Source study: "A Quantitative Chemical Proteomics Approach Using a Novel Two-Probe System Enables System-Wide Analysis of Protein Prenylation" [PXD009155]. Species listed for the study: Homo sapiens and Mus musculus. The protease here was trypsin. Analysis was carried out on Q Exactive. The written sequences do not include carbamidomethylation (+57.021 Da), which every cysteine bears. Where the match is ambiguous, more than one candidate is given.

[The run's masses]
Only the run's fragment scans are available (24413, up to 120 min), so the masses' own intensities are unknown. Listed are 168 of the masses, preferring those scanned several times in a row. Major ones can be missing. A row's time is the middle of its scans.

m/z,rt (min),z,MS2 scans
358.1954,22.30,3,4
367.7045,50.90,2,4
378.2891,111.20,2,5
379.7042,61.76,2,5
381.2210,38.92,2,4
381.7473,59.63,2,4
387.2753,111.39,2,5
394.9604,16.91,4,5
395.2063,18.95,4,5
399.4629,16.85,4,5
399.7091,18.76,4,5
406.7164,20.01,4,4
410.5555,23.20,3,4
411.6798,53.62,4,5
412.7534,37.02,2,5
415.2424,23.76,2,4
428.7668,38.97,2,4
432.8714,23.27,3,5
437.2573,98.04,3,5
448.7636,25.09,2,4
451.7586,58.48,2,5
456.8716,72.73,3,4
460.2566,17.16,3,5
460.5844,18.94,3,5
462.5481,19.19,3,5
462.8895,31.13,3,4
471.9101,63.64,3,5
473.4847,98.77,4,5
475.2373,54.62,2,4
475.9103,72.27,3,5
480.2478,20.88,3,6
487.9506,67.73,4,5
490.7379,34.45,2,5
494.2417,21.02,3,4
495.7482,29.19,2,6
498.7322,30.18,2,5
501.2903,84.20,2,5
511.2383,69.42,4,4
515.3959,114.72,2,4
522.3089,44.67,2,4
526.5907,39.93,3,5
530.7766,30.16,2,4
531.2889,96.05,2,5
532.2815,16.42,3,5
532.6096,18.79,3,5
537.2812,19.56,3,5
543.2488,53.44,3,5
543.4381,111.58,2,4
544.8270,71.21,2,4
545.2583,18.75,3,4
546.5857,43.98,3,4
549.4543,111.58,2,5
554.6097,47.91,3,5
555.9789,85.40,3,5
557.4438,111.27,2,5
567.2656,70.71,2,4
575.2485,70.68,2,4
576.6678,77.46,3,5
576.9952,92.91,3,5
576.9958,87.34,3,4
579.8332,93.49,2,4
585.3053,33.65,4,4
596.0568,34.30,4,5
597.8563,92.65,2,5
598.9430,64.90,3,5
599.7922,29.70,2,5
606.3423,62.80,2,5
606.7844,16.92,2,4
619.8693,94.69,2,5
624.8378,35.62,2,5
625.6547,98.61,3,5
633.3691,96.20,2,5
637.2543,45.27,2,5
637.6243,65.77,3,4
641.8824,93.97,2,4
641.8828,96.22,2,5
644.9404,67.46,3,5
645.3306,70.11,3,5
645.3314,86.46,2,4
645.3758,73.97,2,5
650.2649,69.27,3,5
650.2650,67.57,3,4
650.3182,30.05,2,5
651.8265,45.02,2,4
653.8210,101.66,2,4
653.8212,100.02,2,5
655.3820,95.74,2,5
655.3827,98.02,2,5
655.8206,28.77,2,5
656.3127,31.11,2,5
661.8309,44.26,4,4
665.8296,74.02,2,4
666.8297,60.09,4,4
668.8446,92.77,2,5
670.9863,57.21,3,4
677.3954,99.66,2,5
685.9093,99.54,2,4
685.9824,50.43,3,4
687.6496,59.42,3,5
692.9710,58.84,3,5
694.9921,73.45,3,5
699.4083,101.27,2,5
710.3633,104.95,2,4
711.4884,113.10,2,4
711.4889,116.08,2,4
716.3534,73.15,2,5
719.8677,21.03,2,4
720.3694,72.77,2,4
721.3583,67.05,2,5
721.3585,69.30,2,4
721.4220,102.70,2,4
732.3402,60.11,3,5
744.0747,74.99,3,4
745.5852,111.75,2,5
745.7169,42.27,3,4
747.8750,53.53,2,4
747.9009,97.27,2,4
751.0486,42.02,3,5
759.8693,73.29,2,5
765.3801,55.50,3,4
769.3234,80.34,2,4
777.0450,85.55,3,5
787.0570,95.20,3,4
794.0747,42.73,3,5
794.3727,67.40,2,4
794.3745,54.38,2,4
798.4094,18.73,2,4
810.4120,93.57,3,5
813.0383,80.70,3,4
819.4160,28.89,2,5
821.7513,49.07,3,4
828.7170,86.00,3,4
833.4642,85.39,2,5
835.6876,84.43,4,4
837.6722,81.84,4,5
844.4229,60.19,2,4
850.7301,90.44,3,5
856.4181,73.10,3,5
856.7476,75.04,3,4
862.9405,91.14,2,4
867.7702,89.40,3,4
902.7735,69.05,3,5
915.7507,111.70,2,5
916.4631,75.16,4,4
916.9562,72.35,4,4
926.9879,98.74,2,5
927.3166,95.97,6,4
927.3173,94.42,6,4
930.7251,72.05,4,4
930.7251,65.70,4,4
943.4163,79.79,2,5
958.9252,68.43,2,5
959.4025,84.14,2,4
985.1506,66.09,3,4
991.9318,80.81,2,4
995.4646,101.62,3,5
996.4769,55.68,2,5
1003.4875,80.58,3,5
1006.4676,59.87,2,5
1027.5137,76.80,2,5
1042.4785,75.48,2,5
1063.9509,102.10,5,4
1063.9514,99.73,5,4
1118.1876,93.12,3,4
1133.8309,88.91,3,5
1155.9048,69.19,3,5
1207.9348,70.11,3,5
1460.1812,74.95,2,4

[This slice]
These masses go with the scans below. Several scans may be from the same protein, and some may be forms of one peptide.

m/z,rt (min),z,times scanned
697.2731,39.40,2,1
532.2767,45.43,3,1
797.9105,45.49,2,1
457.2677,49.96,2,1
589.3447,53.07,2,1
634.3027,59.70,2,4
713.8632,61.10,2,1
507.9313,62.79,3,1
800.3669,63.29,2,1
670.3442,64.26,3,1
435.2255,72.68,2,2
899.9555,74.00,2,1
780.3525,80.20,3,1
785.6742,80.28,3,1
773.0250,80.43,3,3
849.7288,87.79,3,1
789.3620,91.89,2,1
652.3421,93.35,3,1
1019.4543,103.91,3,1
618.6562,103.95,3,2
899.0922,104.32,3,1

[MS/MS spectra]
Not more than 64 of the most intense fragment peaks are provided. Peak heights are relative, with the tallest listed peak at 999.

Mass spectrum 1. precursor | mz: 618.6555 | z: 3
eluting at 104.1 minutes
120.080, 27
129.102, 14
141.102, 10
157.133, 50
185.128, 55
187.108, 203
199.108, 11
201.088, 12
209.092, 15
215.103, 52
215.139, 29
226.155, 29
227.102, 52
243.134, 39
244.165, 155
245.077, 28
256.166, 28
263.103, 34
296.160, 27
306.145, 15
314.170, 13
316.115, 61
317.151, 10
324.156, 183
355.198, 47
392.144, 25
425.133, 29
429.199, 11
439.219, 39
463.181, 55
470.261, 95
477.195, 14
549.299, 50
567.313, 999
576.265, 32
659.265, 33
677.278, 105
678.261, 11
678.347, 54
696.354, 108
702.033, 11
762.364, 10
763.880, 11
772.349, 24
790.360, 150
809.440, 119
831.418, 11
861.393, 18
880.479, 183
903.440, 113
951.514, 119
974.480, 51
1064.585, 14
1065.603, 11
Sequence: N[+0.9840]VFDEAILAALEPPEPK, 99%
From: Cell division control protein 42 homolog (CDC42, P60953)
What each peak is: y2 244.165, y3^2 187.108, y4 470.261, y5 567.313, y6 696.354, y7 809.440, y8 880.479, y9 951.514, y10 1064.585, b2 215.103, b4 477.195, b6 677.278, b7 790.360, b8 903.440, b9 974.480, y1-18 129.102, y2-18 226.155, y3-18 355.198, y5-18 549.299, y6-18 678.347, b6-18 659.265, b7-18 772.349, a7 762.364, AI-28 internal 157.133, AI internal 185.128, EP-28 internal 199.108, EA internal 201.088, EP-18 internal 209.092, LE-28 internal 215.139, EP internal 227.102, LE internal 243.134, DE internal 245.077, LAA internal 256.166, FD internal 263.103, EAI-18 internal 296.160, EPP-18 internal 306.145, EAI internal 314.170, DEA internal 316.115, EPP internal 324.156, FDE internal 392.144, DEAI internal 429.199, FDEA internal 463.181, imm(F) 120.080

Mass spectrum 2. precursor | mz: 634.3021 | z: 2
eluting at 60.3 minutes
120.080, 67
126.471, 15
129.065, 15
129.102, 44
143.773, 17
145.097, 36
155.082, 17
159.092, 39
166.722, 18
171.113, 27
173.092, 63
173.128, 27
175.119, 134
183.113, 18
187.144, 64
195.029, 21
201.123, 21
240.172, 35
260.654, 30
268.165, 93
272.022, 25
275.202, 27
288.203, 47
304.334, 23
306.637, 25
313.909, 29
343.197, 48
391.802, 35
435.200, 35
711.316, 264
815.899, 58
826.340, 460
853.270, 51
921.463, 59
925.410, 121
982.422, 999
Sequence: ATIGVDFEMER, 99%
From: Ras-related protein Rab-34 (RAB34, Q9BZG1)
What each peak is: y1 175.119, y3 435.200, y5 711.316, y6 826.340, y7 925.410, y8 982.422, b2 173.092, b4 343.197, b2-18 155.082, b3-18 268.165, a2 145.097, IG internal 171.113, imm(F) 120.080

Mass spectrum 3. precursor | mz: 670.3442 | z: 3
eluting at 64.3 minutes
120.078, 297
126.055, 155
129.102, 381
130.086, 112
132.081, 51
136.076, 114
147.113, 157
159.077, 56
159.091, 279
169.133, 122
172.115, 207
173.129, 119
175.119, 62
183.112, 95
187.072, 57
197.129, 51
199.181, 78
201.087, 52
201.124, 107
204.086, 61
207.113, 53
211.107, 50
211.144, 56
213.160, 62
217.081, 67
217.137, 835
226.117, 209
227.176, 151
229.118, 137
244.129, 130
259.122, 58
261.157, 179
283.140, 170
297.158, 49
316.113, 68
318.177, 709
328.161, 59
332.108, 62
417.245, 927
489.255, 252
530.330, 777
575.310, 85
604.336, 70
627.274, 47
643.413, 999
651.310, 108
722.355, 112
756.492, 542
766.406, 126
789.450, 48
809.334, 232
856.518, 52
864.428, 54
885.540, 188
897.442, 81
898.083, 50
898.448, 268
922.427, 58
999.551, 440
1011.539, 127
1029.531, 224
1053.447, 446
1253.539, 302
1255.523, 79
Sequence: MIDKYASEDAELLLVGNK, 99%
From: Ras-related protein Rab-12 (RAB12, Q6IQ22)
What each peak is: y1 147.113, y2 261.157, y3 318.177, y4 417.245, y5 530.330, y6 643.413, y7 756.492, y8 885.540, b5 651.310, b6 722.355, b9 1053.447, b11 1253.539, b11^2 627.274, y1-18 129.102, y1-17 130.086, y2-17 244.129, a2 217.137, AS internal 159.077, DA internal 187.072, LL-28 internal 199.181, AE internal 201.087, ID-28 internal 201.124, LV internal 213.160, SE internal 217.081, LL internal 227.176, ID internal 229.118, EDA internal 316.113, SED internal 332.108, imm(Y) 136.076

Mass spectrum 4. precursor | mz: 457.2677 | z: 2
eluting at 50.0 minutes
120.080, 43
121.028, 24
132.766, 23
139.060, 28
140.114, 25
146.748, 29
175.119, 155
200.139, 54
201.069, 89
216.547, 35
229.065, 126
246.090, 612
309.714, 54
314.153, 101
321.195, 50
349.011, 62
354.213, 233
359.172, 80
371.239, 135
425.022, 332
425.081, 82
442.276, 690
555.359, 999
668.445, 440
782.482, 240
Sequence: MNILAPVR, 99%
From: Ras-related protein Rab-34 (RAB34, Q9BZG1)
What each peak is: y1 175.119, y3 371.239, y4 442.276, y5 555.359, y6 668.445, y7 782.482, b2 246.090, b3 359.172, y3-17 354.213, b2-17 229.065

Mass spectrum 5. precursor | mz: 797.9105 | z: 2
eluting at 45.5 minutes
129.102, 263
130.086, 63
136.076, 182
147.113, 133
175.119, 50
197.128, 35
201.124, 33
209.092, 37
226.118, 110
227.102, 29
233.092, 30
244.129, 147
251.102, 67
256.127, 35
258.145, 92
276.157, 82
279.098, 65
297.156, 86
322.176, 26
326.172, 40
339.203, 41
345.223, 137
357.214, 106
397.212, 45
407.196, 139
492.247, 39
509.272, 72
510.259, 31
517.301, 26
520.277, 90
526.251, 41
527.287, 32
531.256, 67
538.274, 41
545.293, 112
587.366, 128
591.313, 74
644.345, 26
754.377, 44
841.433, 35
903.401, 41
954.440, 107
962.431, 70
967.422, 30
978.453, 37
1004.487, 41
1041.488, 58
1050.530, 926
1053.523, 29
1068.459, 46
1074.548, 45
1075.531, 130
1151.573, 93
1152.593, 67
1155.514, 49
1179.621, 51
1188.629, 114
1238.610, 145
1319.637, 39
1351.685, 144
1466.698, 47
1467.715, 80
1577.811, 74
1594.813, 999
Sequence: KDLSTPAQYALMEK, 99%
From: Ras-related protein Rab-34 (RAB34, Q9BZG1)
What each peak is: y1 147.113, y2 276.157, y3 407.196, y4 520.277, y5 591.313, y6 754.377, y9 1050.530, y10 1151.573, y11 1238.610, y12 1351.685, y13 1466.698, b2 244.129, b3 357.214, b5 545.293, b8 841.433, b9 1004.487, b10 1075.531, b10^2 538.274, b11 1188.629, y1-18 129.102, y1-17 130.086, y2-18 258.145, b2-18 226.118, b2-17 227.102, b3-18 339.203, b5-18 527.287, a5 517.301, parent 1594.813, LS internal 201.124, PAQ internal 297.156, PAQYA internal 531.256, imm(Y) 136.076

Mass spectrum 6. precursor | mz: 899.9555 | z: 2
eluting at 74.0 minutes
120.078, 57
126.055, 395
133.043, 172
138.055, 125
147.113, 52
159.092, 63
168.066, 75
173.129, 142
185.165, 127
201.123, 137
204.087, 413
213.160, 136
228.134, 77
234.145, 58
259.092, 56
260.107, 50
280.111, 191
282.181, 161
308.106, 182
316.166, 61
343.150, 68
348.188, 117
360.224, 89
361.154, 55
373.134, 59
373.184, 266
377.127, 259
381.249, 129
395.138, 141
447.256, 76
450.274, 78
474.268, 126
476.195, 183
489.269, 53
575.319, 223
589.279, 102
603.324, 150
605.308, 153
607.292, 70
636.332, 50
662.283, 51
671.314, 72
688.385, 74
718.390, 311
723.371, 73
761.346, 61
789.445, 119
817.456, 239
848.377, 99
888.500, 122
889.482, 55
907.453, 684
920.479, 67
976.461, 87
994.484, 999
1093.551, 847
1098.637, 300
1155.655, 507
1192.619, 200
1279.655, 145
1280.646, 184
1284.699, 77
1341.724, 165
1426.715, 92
Sequence: LVCFSVVSPSSFENVK, 99%
From: Cell division control protein 42 homolog (CDC42, P60953)
What each peak is: y1 147.113, y3 360.224, y4 489.269, y5 636.332, y6 723.371, y8 907.453, y9 994.484, y10 1093.551, y11 1192.619, y12 1279.655, y13 1426.715, b2 213.160, b5 607.292, b5-18 589.279, a2 185.165, CFS-18 internal 377.127, CFS internal 395.138, imm(C(cam)) 133.043

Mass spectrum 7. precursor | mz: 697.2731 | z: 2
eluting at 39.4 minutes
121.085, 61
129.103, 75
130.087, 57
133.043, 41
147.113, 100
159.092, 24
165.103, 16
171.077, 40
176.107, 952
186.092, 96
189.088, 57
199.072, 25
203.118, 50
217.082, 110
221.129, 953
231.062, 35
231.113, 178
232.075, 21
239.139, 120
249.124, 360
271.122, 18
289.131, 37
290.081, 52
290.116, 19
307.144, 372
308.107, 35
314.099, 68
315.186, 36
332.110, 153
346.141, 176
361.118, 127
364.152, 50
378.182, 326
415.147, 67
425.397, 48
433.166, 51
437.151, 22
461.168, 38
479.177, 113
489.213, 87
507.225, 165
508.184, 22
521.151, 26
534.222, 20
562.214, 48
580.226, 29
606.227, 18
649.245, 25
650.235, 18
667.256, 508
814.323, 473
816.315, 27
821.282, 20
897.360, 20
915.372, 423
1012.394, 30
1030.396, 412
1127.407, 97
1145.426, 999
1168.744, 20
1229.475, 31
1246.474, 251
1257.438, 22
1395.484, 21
Sequence: FTDDTFCEACK, 99%
From: Ras-related protein Rab-12 (RAB12, Q6IQ22)
What each peak is: y1 147.113, y2 307.144, y3 378.182, y4 507.225, y5 667.256, y6 814.323, y7 915.372, y8 1030.396, y9 1145.426, y10 1246.474, b2 249.124, b3 364.152, b4 479.177, b5 580.226, y1-18 129.103, y1-17 130.087, y2-18 289.131, y2-17 290.116, y4-18 489.213, y5-18 649.245, y5-17 650.235, y7-18 897.360, y8-18 1012.394, y9-18 1127.407, b2-18 231.113, b3-18 346.141, b4-18 461.168, b5-18 562.214, a2 221.129, TD-28 internal 189.088, TD-18 internal 199.072, TD internal 217.082, DD internal 231.062, AC internal 232.075, CE internal 290.081, FC internal 308.107, TDD-18 internal 314.099, TDD internal 332.110, CEA internal 361.118, FCE internal 437.151, FCEA internal 508.184, CEAC internal 521.151, imm(C(cam)) 133.043

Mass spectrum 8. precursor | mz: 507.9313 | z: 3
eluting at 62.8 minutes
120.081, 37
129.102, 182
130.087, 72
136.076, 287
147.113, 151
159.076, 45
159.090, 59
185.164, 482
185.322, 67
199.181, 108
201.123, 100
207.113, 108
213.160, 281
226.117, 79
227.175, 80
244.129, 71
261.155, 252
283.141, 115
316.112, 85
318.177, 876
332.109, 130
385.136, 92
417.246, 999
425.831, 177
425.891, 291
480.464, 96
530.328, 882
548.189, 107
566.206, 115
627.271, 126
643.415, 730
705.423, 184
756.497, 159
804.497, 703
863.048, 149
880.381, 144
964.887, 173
Compared with scan 3, the neutral mass is about 487.24 Da lighter. Shared peaks include that scan's y1, y2, y3, y4, y5, y6 and y7. Moved by the same mass: that scan's b9 to 566.206 (b5 here).
Sequence: YASEDAELLLVGNK, 99%
From: Ras-related protein Rab-12 (RAB12, Q6IQ22)
What each peak is: y1 147.113, y2 261.155, y3 318.177, y4 417.246, y5 530.328, y6 643.415, y7 756.497, b5 566.206, y1-18 129.102, y1-17 130.087, y2-17 244.129, a2 207.113, AS internal 159.076, LV-28 internal 185.164, LL-28 internal 199.181, LV internal 213.160, LL internal 227.175, EDA internal 316.112, SED internal 332.109, imm(Y) 136.076

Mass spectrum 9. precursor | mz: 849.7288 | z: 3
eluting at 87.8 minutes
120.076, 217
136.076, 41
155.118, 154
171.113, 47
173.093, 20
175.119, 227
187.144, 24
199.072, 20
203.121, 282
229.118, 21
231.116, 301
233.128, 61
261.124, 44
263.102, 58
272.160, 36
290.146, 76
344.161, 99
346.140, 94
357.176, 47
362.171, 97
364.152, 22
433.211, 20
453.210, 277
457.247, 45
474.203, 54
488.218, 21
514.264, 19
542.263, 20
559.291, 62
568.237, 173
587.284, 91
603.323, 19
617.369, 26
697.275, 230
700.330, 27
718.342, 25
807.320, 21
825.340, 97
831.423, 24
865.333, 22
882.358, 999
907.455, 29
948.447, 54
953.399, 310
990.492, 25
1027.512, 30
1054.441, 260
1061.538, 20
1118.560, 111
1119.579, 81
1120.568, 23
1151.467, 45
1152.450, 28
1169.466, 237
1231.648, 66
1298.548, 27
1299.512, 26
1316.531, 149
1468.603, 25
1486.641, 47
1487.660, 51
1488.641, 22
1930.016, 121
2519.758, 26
Sequence: VMIGGEPYTLGLFDTAGQEDYDR, 99%
From: Cell division control protein 42 homolog (CDC42, P60953)
What each peak is: y1 175.119, y2 290.146, y3 453.210, y4 568.237, y5 697.275, y6 825.340, y7 882.358, y8 953.399, y9 1054.441, y10 1169.466, y11 1316.531, y13 1486.641, b2 231.116, b6 587.284, b9 948.447, b10 1061.538, b11 1118.560, b12 1231.648, y6-18 807.320, y7-17 865.333, y10-18 1151.467, y10-17 1152.450, y11-18 1298.548, y11-17 1299.512, a2 203.121, a6 559.291, IG internal 171.113, TA internal 173.093, PY-28 internal 233.128, PY internal 261.124, FD internal 263.102, TLG internal 272.160, PYT-18 internal 344.161, FDT-18 internal 346.140, IGGE internal 357.176, PYT internal 362.171, FDT internal 364.152, GLFD internal 433.211, imm(Y) 136.076

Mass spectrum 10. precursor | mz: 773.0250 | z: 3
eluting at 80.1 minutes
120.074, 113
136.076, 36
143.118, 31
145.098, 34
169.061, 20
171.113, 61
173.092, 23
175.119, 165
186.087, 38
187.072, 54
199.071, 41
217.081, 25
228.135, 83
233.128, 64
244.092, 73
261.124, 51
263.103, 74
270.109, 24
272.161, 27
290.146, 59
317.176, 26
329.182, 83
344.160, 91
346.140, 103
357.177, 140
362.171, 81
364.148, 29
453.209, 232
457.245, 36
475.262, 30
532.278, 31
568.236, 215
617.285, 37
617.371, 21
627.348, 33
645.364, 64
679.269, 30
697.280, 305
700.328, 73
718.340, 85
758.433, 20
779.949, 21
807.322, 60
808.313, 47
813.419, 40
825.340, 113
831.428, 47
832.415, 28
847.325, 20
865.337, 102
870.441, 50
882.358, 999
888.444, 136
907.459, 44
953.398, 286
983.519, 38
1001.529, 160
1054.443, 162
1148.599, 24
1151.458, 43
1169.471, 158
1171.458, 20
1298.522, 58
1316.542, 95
Compared with scan 9, the neutral mass is about 230.11 Da lighter. The peaks in common include that scan's y4, y5, y6, y7, y8, y9, y10 and y11. Shifted by that mass: that scan's b6 to 357.177 (b4 here), b9 to 718.340 (b7 here), b10 to 831.428 (b8 here), b11 to 888.444 (b9 here), b12 to 1001.529 (b10 here).
Sequence: IGGEPYTLGLFDTAGQEDYDR, 99%
From: Cell division control protein 42 homolog (CDC42, P60953)
What each peak is: y1 175.119, y2 290.146, y3 453.209, y4 568.236, y5 697.280, y6 825.340, y7 882.358, y8 953.398, y9 1054.443, y10 1169.471, y11 1316.542, b2 171.113, b3 228.135, b4 357.177, b7 718.340, b8 831.428, b9 888.444, b10 1001.529, b11 1148.599, y5-18 679.269, y6-18 807.322, y6-17 808.313, y7-17 865.337, y10-18 1151.458, y11-18 1298.522, b7-18 700.328, b8-18 813.419, b9-18 870.441, b10-18 983.519, a2 143.118, a4 329.182, TA-28 internal 145.098, GE-18 internal 169.061, TA internal 173.092, GQ internal 186.087, GE internal 187.072, DT-18 internal 199.071, DT internal 217.081, PY-28 internal 233.128, GGE internal 244.092, PY internal 261.124, FD internal 263.103, TLG internal 272.161, PYT-18 internal 344.160, FDT-18 internal 346.140, PYT internal 362.171, FDT internal 364.148, PYTLG internal 532.278, PYTLGL internal 645.364, imm(Y) 136.076

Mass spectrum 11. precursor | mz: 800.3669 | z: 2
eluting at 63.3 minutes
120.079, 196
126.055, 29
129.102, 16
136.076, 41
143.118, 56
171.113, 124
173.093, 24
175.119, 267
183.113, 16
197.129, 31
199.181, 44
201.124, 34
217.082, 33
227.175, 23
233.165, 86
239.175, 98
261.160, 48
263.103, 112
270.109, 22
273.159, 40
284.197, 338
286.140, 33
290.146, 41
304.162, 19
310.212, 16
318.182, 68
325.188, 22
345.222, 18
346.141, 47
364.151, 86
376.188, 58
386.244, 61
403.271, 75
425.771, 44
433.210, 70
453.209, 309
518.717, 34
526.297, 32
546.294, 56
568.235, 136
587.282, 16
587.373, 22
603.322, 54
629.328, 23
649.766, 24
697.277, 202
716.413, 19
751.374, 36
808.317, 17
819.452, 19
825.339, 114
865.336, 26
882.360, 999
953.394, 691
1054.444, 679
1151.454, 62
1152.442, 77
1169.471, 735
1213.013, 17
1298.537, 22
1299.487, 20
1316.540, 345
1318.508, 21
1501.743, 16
Compared with scan 10, the neutral mass is about 717.33 Da lighter. Recurring here: that scan's y4, y5, y6, y7, y8, y9, y10 and y11. Shifted by that mass: that scan's b10 to 284.197 (b3 here).
Sequence: LGLFDTAGQEDYDR, 99%
From: Cell division control protein 42 homolog (CDC42, P60953)
What each peak is: y1 175.119, y2 290.146, y3 453.209, y4 568.235, y5 697.277, y6 825.339, y7 882.360, y8 953.394, y9 1054.444, y10 1169.471, y11 1316.540, b2 171.113, b3 284.197, b5 546.294, y6-17 808.317, y7-17 865.336, y9-18^2 518.717, y10-18 1151.454, y10-17 1152.442, y11-18 1298.537, y11-18^2 649.766, b6-18 629.328, a2 143.118, TA internal 173.093, DT internal 217.082, LF-28 internal 233.165, LF internal 261.160, FD internal 263.103, GLF internal 318.182, FDT-18 internal 346.141, FDT internal 364.151, LFD internal 376.188, GLFD internal 433.210, imm(F) 120.079, imm(Y) 136.076

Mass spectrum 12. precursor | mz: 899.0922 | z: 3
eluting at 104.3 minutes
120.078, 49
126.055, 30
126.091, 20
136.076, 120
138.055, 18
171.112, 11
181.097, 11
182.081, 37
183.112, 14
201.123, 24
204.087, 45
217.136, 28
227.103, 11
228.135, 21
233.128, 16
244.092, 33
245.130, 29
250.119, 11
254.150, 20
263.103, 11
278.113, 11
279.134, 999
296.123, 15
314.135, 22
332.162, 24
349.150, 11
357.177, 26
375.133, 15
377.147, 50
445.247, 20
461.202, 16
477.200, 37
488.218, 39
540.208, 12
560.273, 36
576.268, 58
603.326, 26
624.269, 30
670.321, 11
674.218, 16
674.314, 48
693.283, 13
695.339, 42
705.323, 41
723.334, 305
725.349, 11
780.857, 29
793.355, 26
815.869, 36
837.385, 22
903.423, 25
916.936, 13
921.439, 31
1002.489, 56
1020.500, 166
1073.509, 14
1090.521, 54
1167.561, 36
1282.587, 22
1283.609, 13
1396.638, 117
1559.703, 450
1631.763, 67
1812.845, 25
Sequence: FPSEYVPTVFDNYAVTVMIGGEPY, 99%
From: Cell division control protein 42 homolog (CDC42, P60953)
What each peak is: y1 182.081, y2 279.134, b2 245.130, b3 332.162, b4 461.202, b5 624.269, b6 723.334, b8 921.439, b9 1020.500, b10 1167.561, b11 1282.587, b12 1396.638, b13 1559.703, b6-18 705.323, b8-18 903.423, b9-18 1002.489, b16-18 1812.845, a2 217.136, a6 695.339, AV internal 171.112, TV-18 internal 183.112, TV internal 201.123, EP internal 227.103, IGG internal 228.135, GGE internal 244.092, NY-28 internal 250.119, FD internal 263.103, NY internal 278.113, PSE-18 internal 296.123, PSE internal 314.135, NYA internal 349.150, IGGE internal 357.177, FDN internal 377.147, PTVF internal 445.247, PSEY internal 477.200, FDNY internal 540.208, PTVFD internal 560.273, PSEYV internal 576.268, PTVFDN internal 674.314, imm(F) 120.078, imm(Y) 136.076

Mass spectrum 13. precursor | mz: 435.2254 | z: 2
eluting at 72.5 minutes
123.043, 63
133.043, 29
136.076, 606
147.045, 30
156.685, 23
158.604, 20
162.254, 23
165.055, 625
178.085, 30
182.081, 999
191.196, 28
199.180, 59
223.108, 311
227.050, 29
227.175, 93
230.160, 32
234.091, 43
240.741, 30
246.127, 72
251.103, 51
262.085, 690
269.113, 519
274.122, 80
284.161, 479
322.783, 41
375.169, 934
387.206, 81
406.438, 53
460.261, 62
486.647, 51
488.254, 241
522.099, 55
Sequence: TCLLISY, 95%
From: Cell division control protein 42 homolog (CDC42, P60953) (or a close relative)
What each peak is: y1 182.081, y2 269.113, b2 262.085, b3 375.169, b4 488.254, y2-18 251.103, a2 234.091, a4 460.261, LL-28 internal 199.180, LL internal 227.175, CL-28 internal 246.127, CL internal 274.122, CLL internal 387.206, imm(C(cam)) 133.043, imm(Y) 136.076

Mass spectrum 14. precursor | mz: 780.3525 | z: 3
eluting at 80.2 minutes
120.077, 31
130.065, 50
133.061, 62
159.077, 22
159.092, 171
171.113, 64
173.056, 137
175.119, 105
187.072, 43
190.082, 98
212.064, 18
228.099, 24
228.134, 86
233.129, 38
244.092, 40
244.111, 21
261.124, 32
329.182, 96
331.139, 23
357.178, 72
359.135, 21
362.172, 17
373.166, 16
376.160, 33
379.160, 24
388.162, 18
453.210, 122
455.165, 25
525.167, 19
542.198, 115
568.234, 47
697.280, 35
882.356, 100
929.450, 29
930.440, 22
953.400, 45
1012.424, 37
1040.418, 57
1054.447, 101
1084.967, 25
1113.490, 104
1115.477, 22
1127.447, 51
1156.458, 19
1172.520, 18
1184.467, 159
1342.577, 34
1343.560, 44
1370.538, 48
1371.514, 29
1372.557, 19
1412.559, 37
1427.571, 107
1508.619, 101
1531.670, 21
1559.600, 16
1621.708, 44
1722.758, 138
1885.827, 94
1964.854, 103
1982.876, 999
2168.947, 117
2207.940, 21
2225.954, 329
Relative to scan 10, this peptide measures about 21.98 Da heavier. Recurring here: scan 10's b4, y1, y3, y4, y5, y7, y8 and y9.
Sequence: IGGEPYTLGLFDTAGQEDYDR and a sodium ion in place of a proton (+21.982 Da), position not fixed by the fragments, 90%
From: Cell division control protein 42 homolog (CDC42, P60953)
What each peak is: y1 175.119, y3 453.210, y4 568.234, y5 697.280, y7 882.356, y8 953.400, y9 1054.447, y13 1508.619, y14 1621.708, y15 1722.758, y16 1885.827, y17 1982.876, y19 2168.947, y19^2 1084.967, y20 2225.954, y20^2 1113.490, b2 171.113, b3 228.134, b4 357.178, y17-18 1964.854, y20-18 2207.940, a4 329.182, GE-28 internal 159.077, GE internal 187.072, PY-28 internal 233.129, GGE internal 244.092, PY internal 261.124, PYT internal 362.172

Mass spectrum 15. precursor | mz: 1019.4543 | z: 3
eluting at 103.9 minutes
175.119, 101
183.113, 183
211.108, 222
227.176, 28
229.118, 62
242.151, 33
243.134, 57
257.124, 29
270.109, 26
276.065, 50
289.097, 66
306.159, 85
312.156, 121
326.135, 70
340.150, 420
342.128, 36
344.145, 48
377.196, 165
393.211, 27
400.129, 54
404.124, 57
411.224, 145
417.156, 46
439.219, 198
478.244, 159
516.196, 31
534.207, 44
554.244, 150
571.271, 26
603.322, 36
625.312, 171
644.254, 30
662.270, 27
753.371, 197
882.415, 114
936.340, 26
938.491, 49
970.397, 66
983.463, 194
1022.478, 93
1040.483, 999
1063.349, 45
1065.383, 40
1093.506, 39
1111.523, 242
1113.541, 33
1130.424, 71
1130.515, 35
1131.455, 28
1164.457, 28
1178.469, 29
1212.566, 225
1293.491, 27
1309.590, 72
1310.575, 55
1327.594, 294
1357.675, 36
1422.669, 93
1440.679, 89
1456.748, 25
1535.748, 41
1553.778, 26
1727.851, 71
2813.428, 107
Sequence: [-17.0265]-QVEVDCQQCMLEILDTAGTEQFTAMR, 99%
From: Ras-related protein Rap-1A (RAP1A, P62834)
What each peak is: y1 175.119, y2 306.159, y3 377.196, y4 478.244, y5 625.312, y6 753.371, y7 882.415, y8 983.463, y9 1040.483, y10 1111.523, y11 1212.566, y12 1327.594, y13 1440.679, b2 211.108, b3 340.150, b4 439.219, b5 554.244, b8 970.397, b9 1130.424, y9-18 1022.478, y10-18 1093.506, y12-17 1310.575, y13-18 1422.669, y14-18 1535.748, a2 183.113, a3 312.156, a4 411.224, IL internal 227.176, VE internal 229.118, LE internal 243.134, QQ internal 257.124, DC internal 276.065, CQ internal 289.097, EVD-18 internal 326.135, EVD internal 344.145, DCQ internal 404.124, CQQ internal 417.156, CMLE internal 534.207

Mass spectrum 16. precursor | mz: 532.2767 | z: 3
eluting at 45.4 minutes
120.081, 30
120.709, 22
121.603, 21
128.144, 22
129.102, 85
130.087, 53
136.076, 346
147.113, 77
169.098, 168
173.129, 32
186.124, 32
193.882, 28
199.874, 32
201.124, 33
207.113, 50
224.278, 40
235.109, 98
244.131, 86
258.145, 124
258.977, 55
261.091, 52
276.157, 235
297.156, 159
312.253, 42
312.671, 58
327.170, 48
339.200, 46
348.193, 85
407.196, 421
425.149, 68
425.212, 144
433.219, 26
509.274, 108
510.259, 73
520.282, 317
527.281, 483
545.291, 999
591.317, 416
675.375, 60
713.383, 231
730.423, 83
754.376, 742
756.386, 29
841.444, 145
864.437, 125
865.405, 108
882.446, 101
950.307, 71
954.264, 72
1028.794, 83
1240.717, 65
Same neutral mass as scan 5, in a different charge state and at about the same time. Shared peaks include that scan's b5, b8, y1, y2, y3, y4, y5 and y6.
Sequence: KDLSTPAQYALMEK, 99%
From: Ras-related protein Rab-34 (RAB34, Q9BZG1)
What each peak is: y1 147.113, y2 276.157, y3 407.196, y4 520.282, y5 591.317, y6 754.376, y7 882.446, b2 244.131, b5 545.291, b7 713.383, b8 841.444, y1-18 129.102, y1-17 130.087, y2-18 258.145, y7-18 864.437, y7-17 865.405, b3-18 339.200, b5-18 527.281, b6-18^2 312.671, b7-18^2 348.193, PA internal 169.098, LS-28 internal 173.129, LS internal 201.124, YA-28 internal 207.113, YA internal 235.109, ME internal 261.091, PAQ internal 297.156, imm(Y) 136.076

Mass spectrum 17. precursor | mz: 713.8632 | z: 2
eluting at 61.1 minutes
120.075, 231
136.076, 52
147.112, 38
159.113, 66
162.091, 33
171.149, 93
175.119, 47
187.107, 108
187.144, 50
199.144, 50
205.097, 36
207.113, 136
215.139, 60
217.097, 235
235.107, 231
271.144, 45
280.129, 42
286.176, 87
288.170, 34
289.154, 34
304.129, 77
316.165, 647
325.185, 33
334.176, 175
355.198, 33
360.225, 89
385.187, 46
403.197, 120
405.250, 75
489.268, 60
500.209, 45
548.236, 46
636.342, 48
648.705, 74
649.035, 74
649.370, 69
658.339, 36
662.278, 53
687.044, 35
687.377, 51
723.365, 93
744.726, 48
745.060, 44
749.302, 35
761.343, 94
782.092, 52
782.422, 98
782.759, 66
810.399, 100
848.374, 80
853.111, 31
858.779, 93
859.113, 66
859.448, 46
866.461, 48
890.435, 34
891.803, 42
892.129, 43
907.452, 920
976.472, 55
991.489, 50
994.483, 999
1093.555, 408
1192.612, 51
Compared with scan 6, this peptide measures about 372.18 Da lighter. Recurring here: scan 6's y3, y4, y5, y6, y8, y9, y10 and y11. Shifted by that mass: that scan's b5 to 235.107 (b2 here).
Sequence: FSVVSPSSFENVK, 99%
From: Cell division control protein 42 homolog (CDC42, P60953)
What each peak is: y1 147.112, y3 360.225, y4 489.268, y5 636.342, y6 723.365, y7 810.399, y8 907.452, y9 994.483, y10 1093.555, y11 1192.612, b2 235.107, b3 334.176, y8-17 890.435, y9-18 976.472, b2-18 217.097, b3-18 316.165, a2 207.113, SV-28 internal 159.113, VV-28 internal 171.149, SV internal 187.107, VV internal 199.144, SVV internal 286.176, PSSFE internal 548.236, PSSFEN internal 662.278

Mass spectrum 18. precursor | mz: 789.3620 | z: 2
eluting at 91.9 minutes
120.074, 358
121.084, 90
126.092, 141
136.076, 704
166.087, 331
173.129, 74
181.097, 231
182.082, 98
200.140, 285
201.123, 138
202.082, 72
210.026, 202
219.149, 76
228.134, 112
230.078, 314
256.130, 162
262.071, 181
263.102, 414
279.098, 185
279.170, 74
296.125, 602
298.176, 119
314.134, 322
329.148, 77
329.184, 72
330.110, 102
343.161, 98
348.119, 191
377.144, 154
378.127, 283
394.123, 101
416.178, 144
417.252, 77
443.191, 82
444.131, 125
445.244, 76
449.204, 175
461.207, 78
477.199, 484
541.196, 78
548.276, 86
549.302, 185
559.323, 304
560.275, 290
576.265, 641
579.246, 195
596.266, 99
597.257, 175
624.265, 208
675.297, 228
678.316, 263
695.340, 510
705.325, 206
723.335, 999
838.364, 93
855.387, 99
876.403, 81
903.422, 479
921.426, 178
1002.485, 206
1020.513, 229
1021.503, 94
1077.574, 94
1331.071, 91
Compared with scan 12, this peptide measures about 1117.55 Da lighter. Shared peaks include that scan's b4, b5, b6, b8, b9 and y1.
Sequence: FPSEYVPTVFDNY, 99%
From: Cell division control protein 42 homolog (CDC42, P60953)
What each peak is: y1 182.082, y2 296.125, y7 855.387, b4 461.207, b5 624.265, b6 723.335, b8 921.426, b9 1020.513, y2-17 279.098, y3-17 394.123, y4-17 541.196, y7-17 838.364, b4-18 443.191, b6-18 705.325, b8-18 903.422, b9-18 1002.485, a6 695.340, VPT internal 298.176, PSE internal 314.134, FDN internal 377.144, PTVF internal 445.244, PSEY internal 477.199, PTVFD internal 560.275, PSEYV internal 576.265, imm(Y) 136.076

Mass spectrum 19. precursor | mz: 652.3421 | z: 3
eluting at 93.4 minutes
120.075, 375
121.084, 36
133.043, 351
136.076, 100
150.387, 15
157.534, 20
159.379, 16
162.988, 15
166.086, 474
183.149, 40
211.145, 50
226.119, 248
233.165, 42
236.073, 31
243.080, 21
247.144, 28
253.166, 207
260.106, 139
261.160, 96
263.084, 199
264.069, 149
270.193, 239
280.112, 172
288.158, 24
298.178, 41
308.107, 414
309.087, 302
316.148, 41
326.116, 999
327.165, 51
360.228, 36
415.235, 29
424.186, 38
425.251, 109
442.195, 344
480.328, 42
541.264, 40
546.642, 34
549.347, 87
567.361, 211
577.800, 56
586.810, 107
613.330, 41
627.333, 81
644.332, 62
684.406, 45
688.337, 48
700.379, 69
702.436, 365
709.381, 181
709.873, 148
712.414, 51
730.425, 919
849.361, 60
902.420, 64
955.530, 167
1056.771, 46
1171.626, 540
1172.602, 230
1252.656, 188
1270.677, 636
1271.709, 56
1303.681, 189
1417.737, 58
Sequence: LRPLSYPQTDVFLVCF, 99%
From: Cell division control protein 42 homolog (CDC42, P60953)
What each peak is: y1 166.086, y2 326.116, b2 270.193, b4 480.328, b5 567.361, b6 730.425, b8 955.530, b11 1270.677, b12 1417.737, b12^2 709.381, y2-18 308.107, b2-17 253.166, b5-18 549.347, b6-18 712.414, b10-17^2 577.800, b11-17^2 627.333, PL-28 internal 183.149, PL internal 211.145, PQ internal 226.119, FL-28 internal 233.165, VF internal 247.144, VC internal 260.106, FL internal 261.160, PLS internal 298.178, TDV internal 316.148, PQT internal 327.165, VFL internal 360.228, PQTD internal 442.195, PQTDV internal 541.264, imm(C(cam)) 133.043, imm(Y) 136.076

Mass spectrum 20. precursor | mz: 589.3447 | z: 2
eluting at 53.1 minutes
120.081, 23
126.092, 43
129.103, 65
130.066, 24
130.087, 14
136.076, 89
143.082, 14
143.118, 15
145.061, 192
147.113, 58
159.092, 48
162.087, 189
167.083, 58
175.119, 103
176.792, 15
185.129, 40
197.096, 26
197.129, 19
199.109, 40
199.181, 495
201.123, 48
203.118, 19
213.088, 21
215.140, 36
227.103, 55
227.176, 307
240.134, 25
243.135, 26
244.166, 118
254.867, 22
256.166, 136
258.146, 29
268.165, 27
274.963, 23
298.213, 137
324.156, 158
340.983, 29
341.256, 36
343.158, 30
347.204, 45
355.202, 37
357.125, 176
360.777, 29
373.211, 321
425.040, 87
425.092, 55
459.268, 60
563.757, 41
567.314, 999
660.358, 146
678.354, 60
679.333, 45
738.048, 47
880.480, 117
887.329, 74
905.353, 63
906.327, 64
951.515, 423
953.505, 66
Relative to scan 1, this peptide measures about 676.27 Da lighter. The peaks in common include that scan's y2, y5, y8 and y9. Shifted by that mass: scan 1's b8 to 227.176 (b2 here), b9 to 298.213 (b3 here).
Sequence: ILAALEPPEPK, 99%
From: Cell division control protein 42 homolog (CDC42, P60953)
What each peak is: y1 147.113, y2 244.166, y3 373.211, y5 567.314, y8 880.480, y9 951.515, b2 227.176, b3 298.213, y1-18 129.103, y1-17 130.087, y3-18 355.202, y6-18 678.354, y6-17 679.333, a2 199.181, AA internal 143.082, LA internal 185.129, EP-28 internal 199.109, LE-28 internal 215.140, EP internal 227.103, LE internal 243.135, LAA internal 256.166, EPP internal 324.156

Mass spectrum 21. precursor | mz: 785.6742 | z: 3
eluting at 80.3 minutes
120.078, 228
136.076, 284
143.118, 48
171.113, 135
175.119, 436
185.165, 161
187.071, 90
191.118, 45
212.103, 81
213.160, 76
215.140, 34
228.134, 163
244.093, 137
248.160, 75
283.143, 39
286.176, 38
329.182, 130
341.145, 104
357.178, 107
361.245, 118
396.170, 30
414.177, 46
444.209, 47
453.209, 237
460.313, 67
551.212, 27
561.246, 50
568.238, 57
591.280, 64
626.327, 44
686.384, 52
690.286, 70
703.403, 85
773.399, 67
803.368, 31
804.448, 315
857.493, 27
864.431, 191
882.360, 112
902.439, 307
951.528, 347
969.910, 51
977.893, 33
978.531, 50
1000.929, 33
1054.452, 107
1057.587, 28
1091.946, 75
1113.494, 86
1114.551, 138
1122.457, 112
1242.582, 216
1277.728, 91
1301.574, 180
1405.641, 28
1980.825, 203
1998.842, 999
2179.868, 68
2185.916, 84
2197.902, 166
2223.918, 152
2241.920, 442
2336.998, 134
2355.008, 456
Sequence: IGGEPYTLGLFDTAGQEDYDR with a calcium ion in place of two protons (+37.947 Da); the site is not settled, 40%
From: Cell division control protein 42 homolog (CDC42, P60953), if the peptide is right
What each peak is: y1 175.119, y3 453.209, y4 568.238, y7 882.360, y9 1054.452, y17 1998.842, y20 2241.920, b2 171.113, b3 228.134, b4 357.178, b12 1301.574, y4-17 551.212, y17-18 1980.825, y20-18 2223.918, a2 143.118, a4 329.182, parent 2355.008, GE internal 187.071, TL internal 215.140, GGE internal 244.093, GGEP internal 341.145, imm(Y) 136.076

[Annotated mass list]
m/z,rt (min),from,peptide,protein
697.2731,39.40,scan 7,FTDDTFCEACK,RAB12
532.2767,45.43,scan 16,KDLSTPAQYALMEK,RAB34
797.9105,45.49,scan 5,KDLSTPAQYALMEK,RAB34
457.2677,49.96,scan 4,MNILAPVR,RAB34
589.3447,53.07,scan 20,ILAALEPPEPK,CDC42
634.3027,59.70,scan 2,ATIGVDFEMER,RAB34
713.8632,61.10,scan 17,FSVVSPSSFENVK,CDC42
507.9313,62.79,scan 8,YASEDAELLLVGNK,RAB12
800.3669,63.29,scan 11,LGLFDTAGQEDYDR,CDC42
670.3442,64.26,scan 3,MIDKYASEDAELLLVGNK,RAB12
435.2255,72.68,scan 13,TCLLISY,CDC42 (or a close relative)
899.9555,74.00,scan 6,LVCFSVVSPSSFENVK,CDC42
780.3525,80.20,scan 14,"IGGEPYTLGLFDTAGQEDYDR, carrying a sodium ion in place of a proton (+21.982 Da) at an undetermined site",CDC42
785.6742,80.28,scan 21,IGGEPYTLGLFDTAGQEDYDR with a calcium ion in place of two protons (+37.947 Da) (unlocalised) (only a guess),"CDC42, if the peptide is right"
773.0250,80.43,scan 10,IGGEPYTLGLFDTAGQEDYDR,CDC42
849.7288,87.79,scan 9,VMIGGEPYTLGLFDTAGQEDYDR,CDC42
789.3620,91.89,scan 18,FPSEYVPTVFDNY,CDC42
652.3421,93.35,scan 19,LRPLSYPQTDVFLVCF,CDC42
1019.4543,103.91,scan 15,[-17.0265]-QVEVDCQQCMLEILDTAGTEQFTAMR,RAP1A
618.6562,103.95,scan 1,N[+0.9840]VFDEAILAALEPPEPK,CDC42
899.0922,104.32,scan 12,FPSEYVPTVFDNYAVTVMIGGEPY,CDC42

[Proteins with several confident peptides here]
- Scans 1, 6, 9, 10, 11, 12, 13, 14, 17, 18, 19 and 20: 11 peptides of Cell division control protein 42 homolog (CDC42, P60953). These scans cover residues 17-23, 28-94 and 167-183 of its 191 residues. 1 of the peptides could also come from a close relative. Scan 21 may belong here too.
- Scans 2, 4, 5 and 16: 3 peptides of Ras-related protein Rab-34 (RAB34, Q9BZG1). These scans cover residues 1-8, 83-93 and 168-181 of its 259 residues.
- Scans 3, 7 and 8: 3 peptides of Ras-related protein Rab-12 (RAB12, Q6IQ22). These scans cover residues 62-72 and 139-156 of its 244 residues.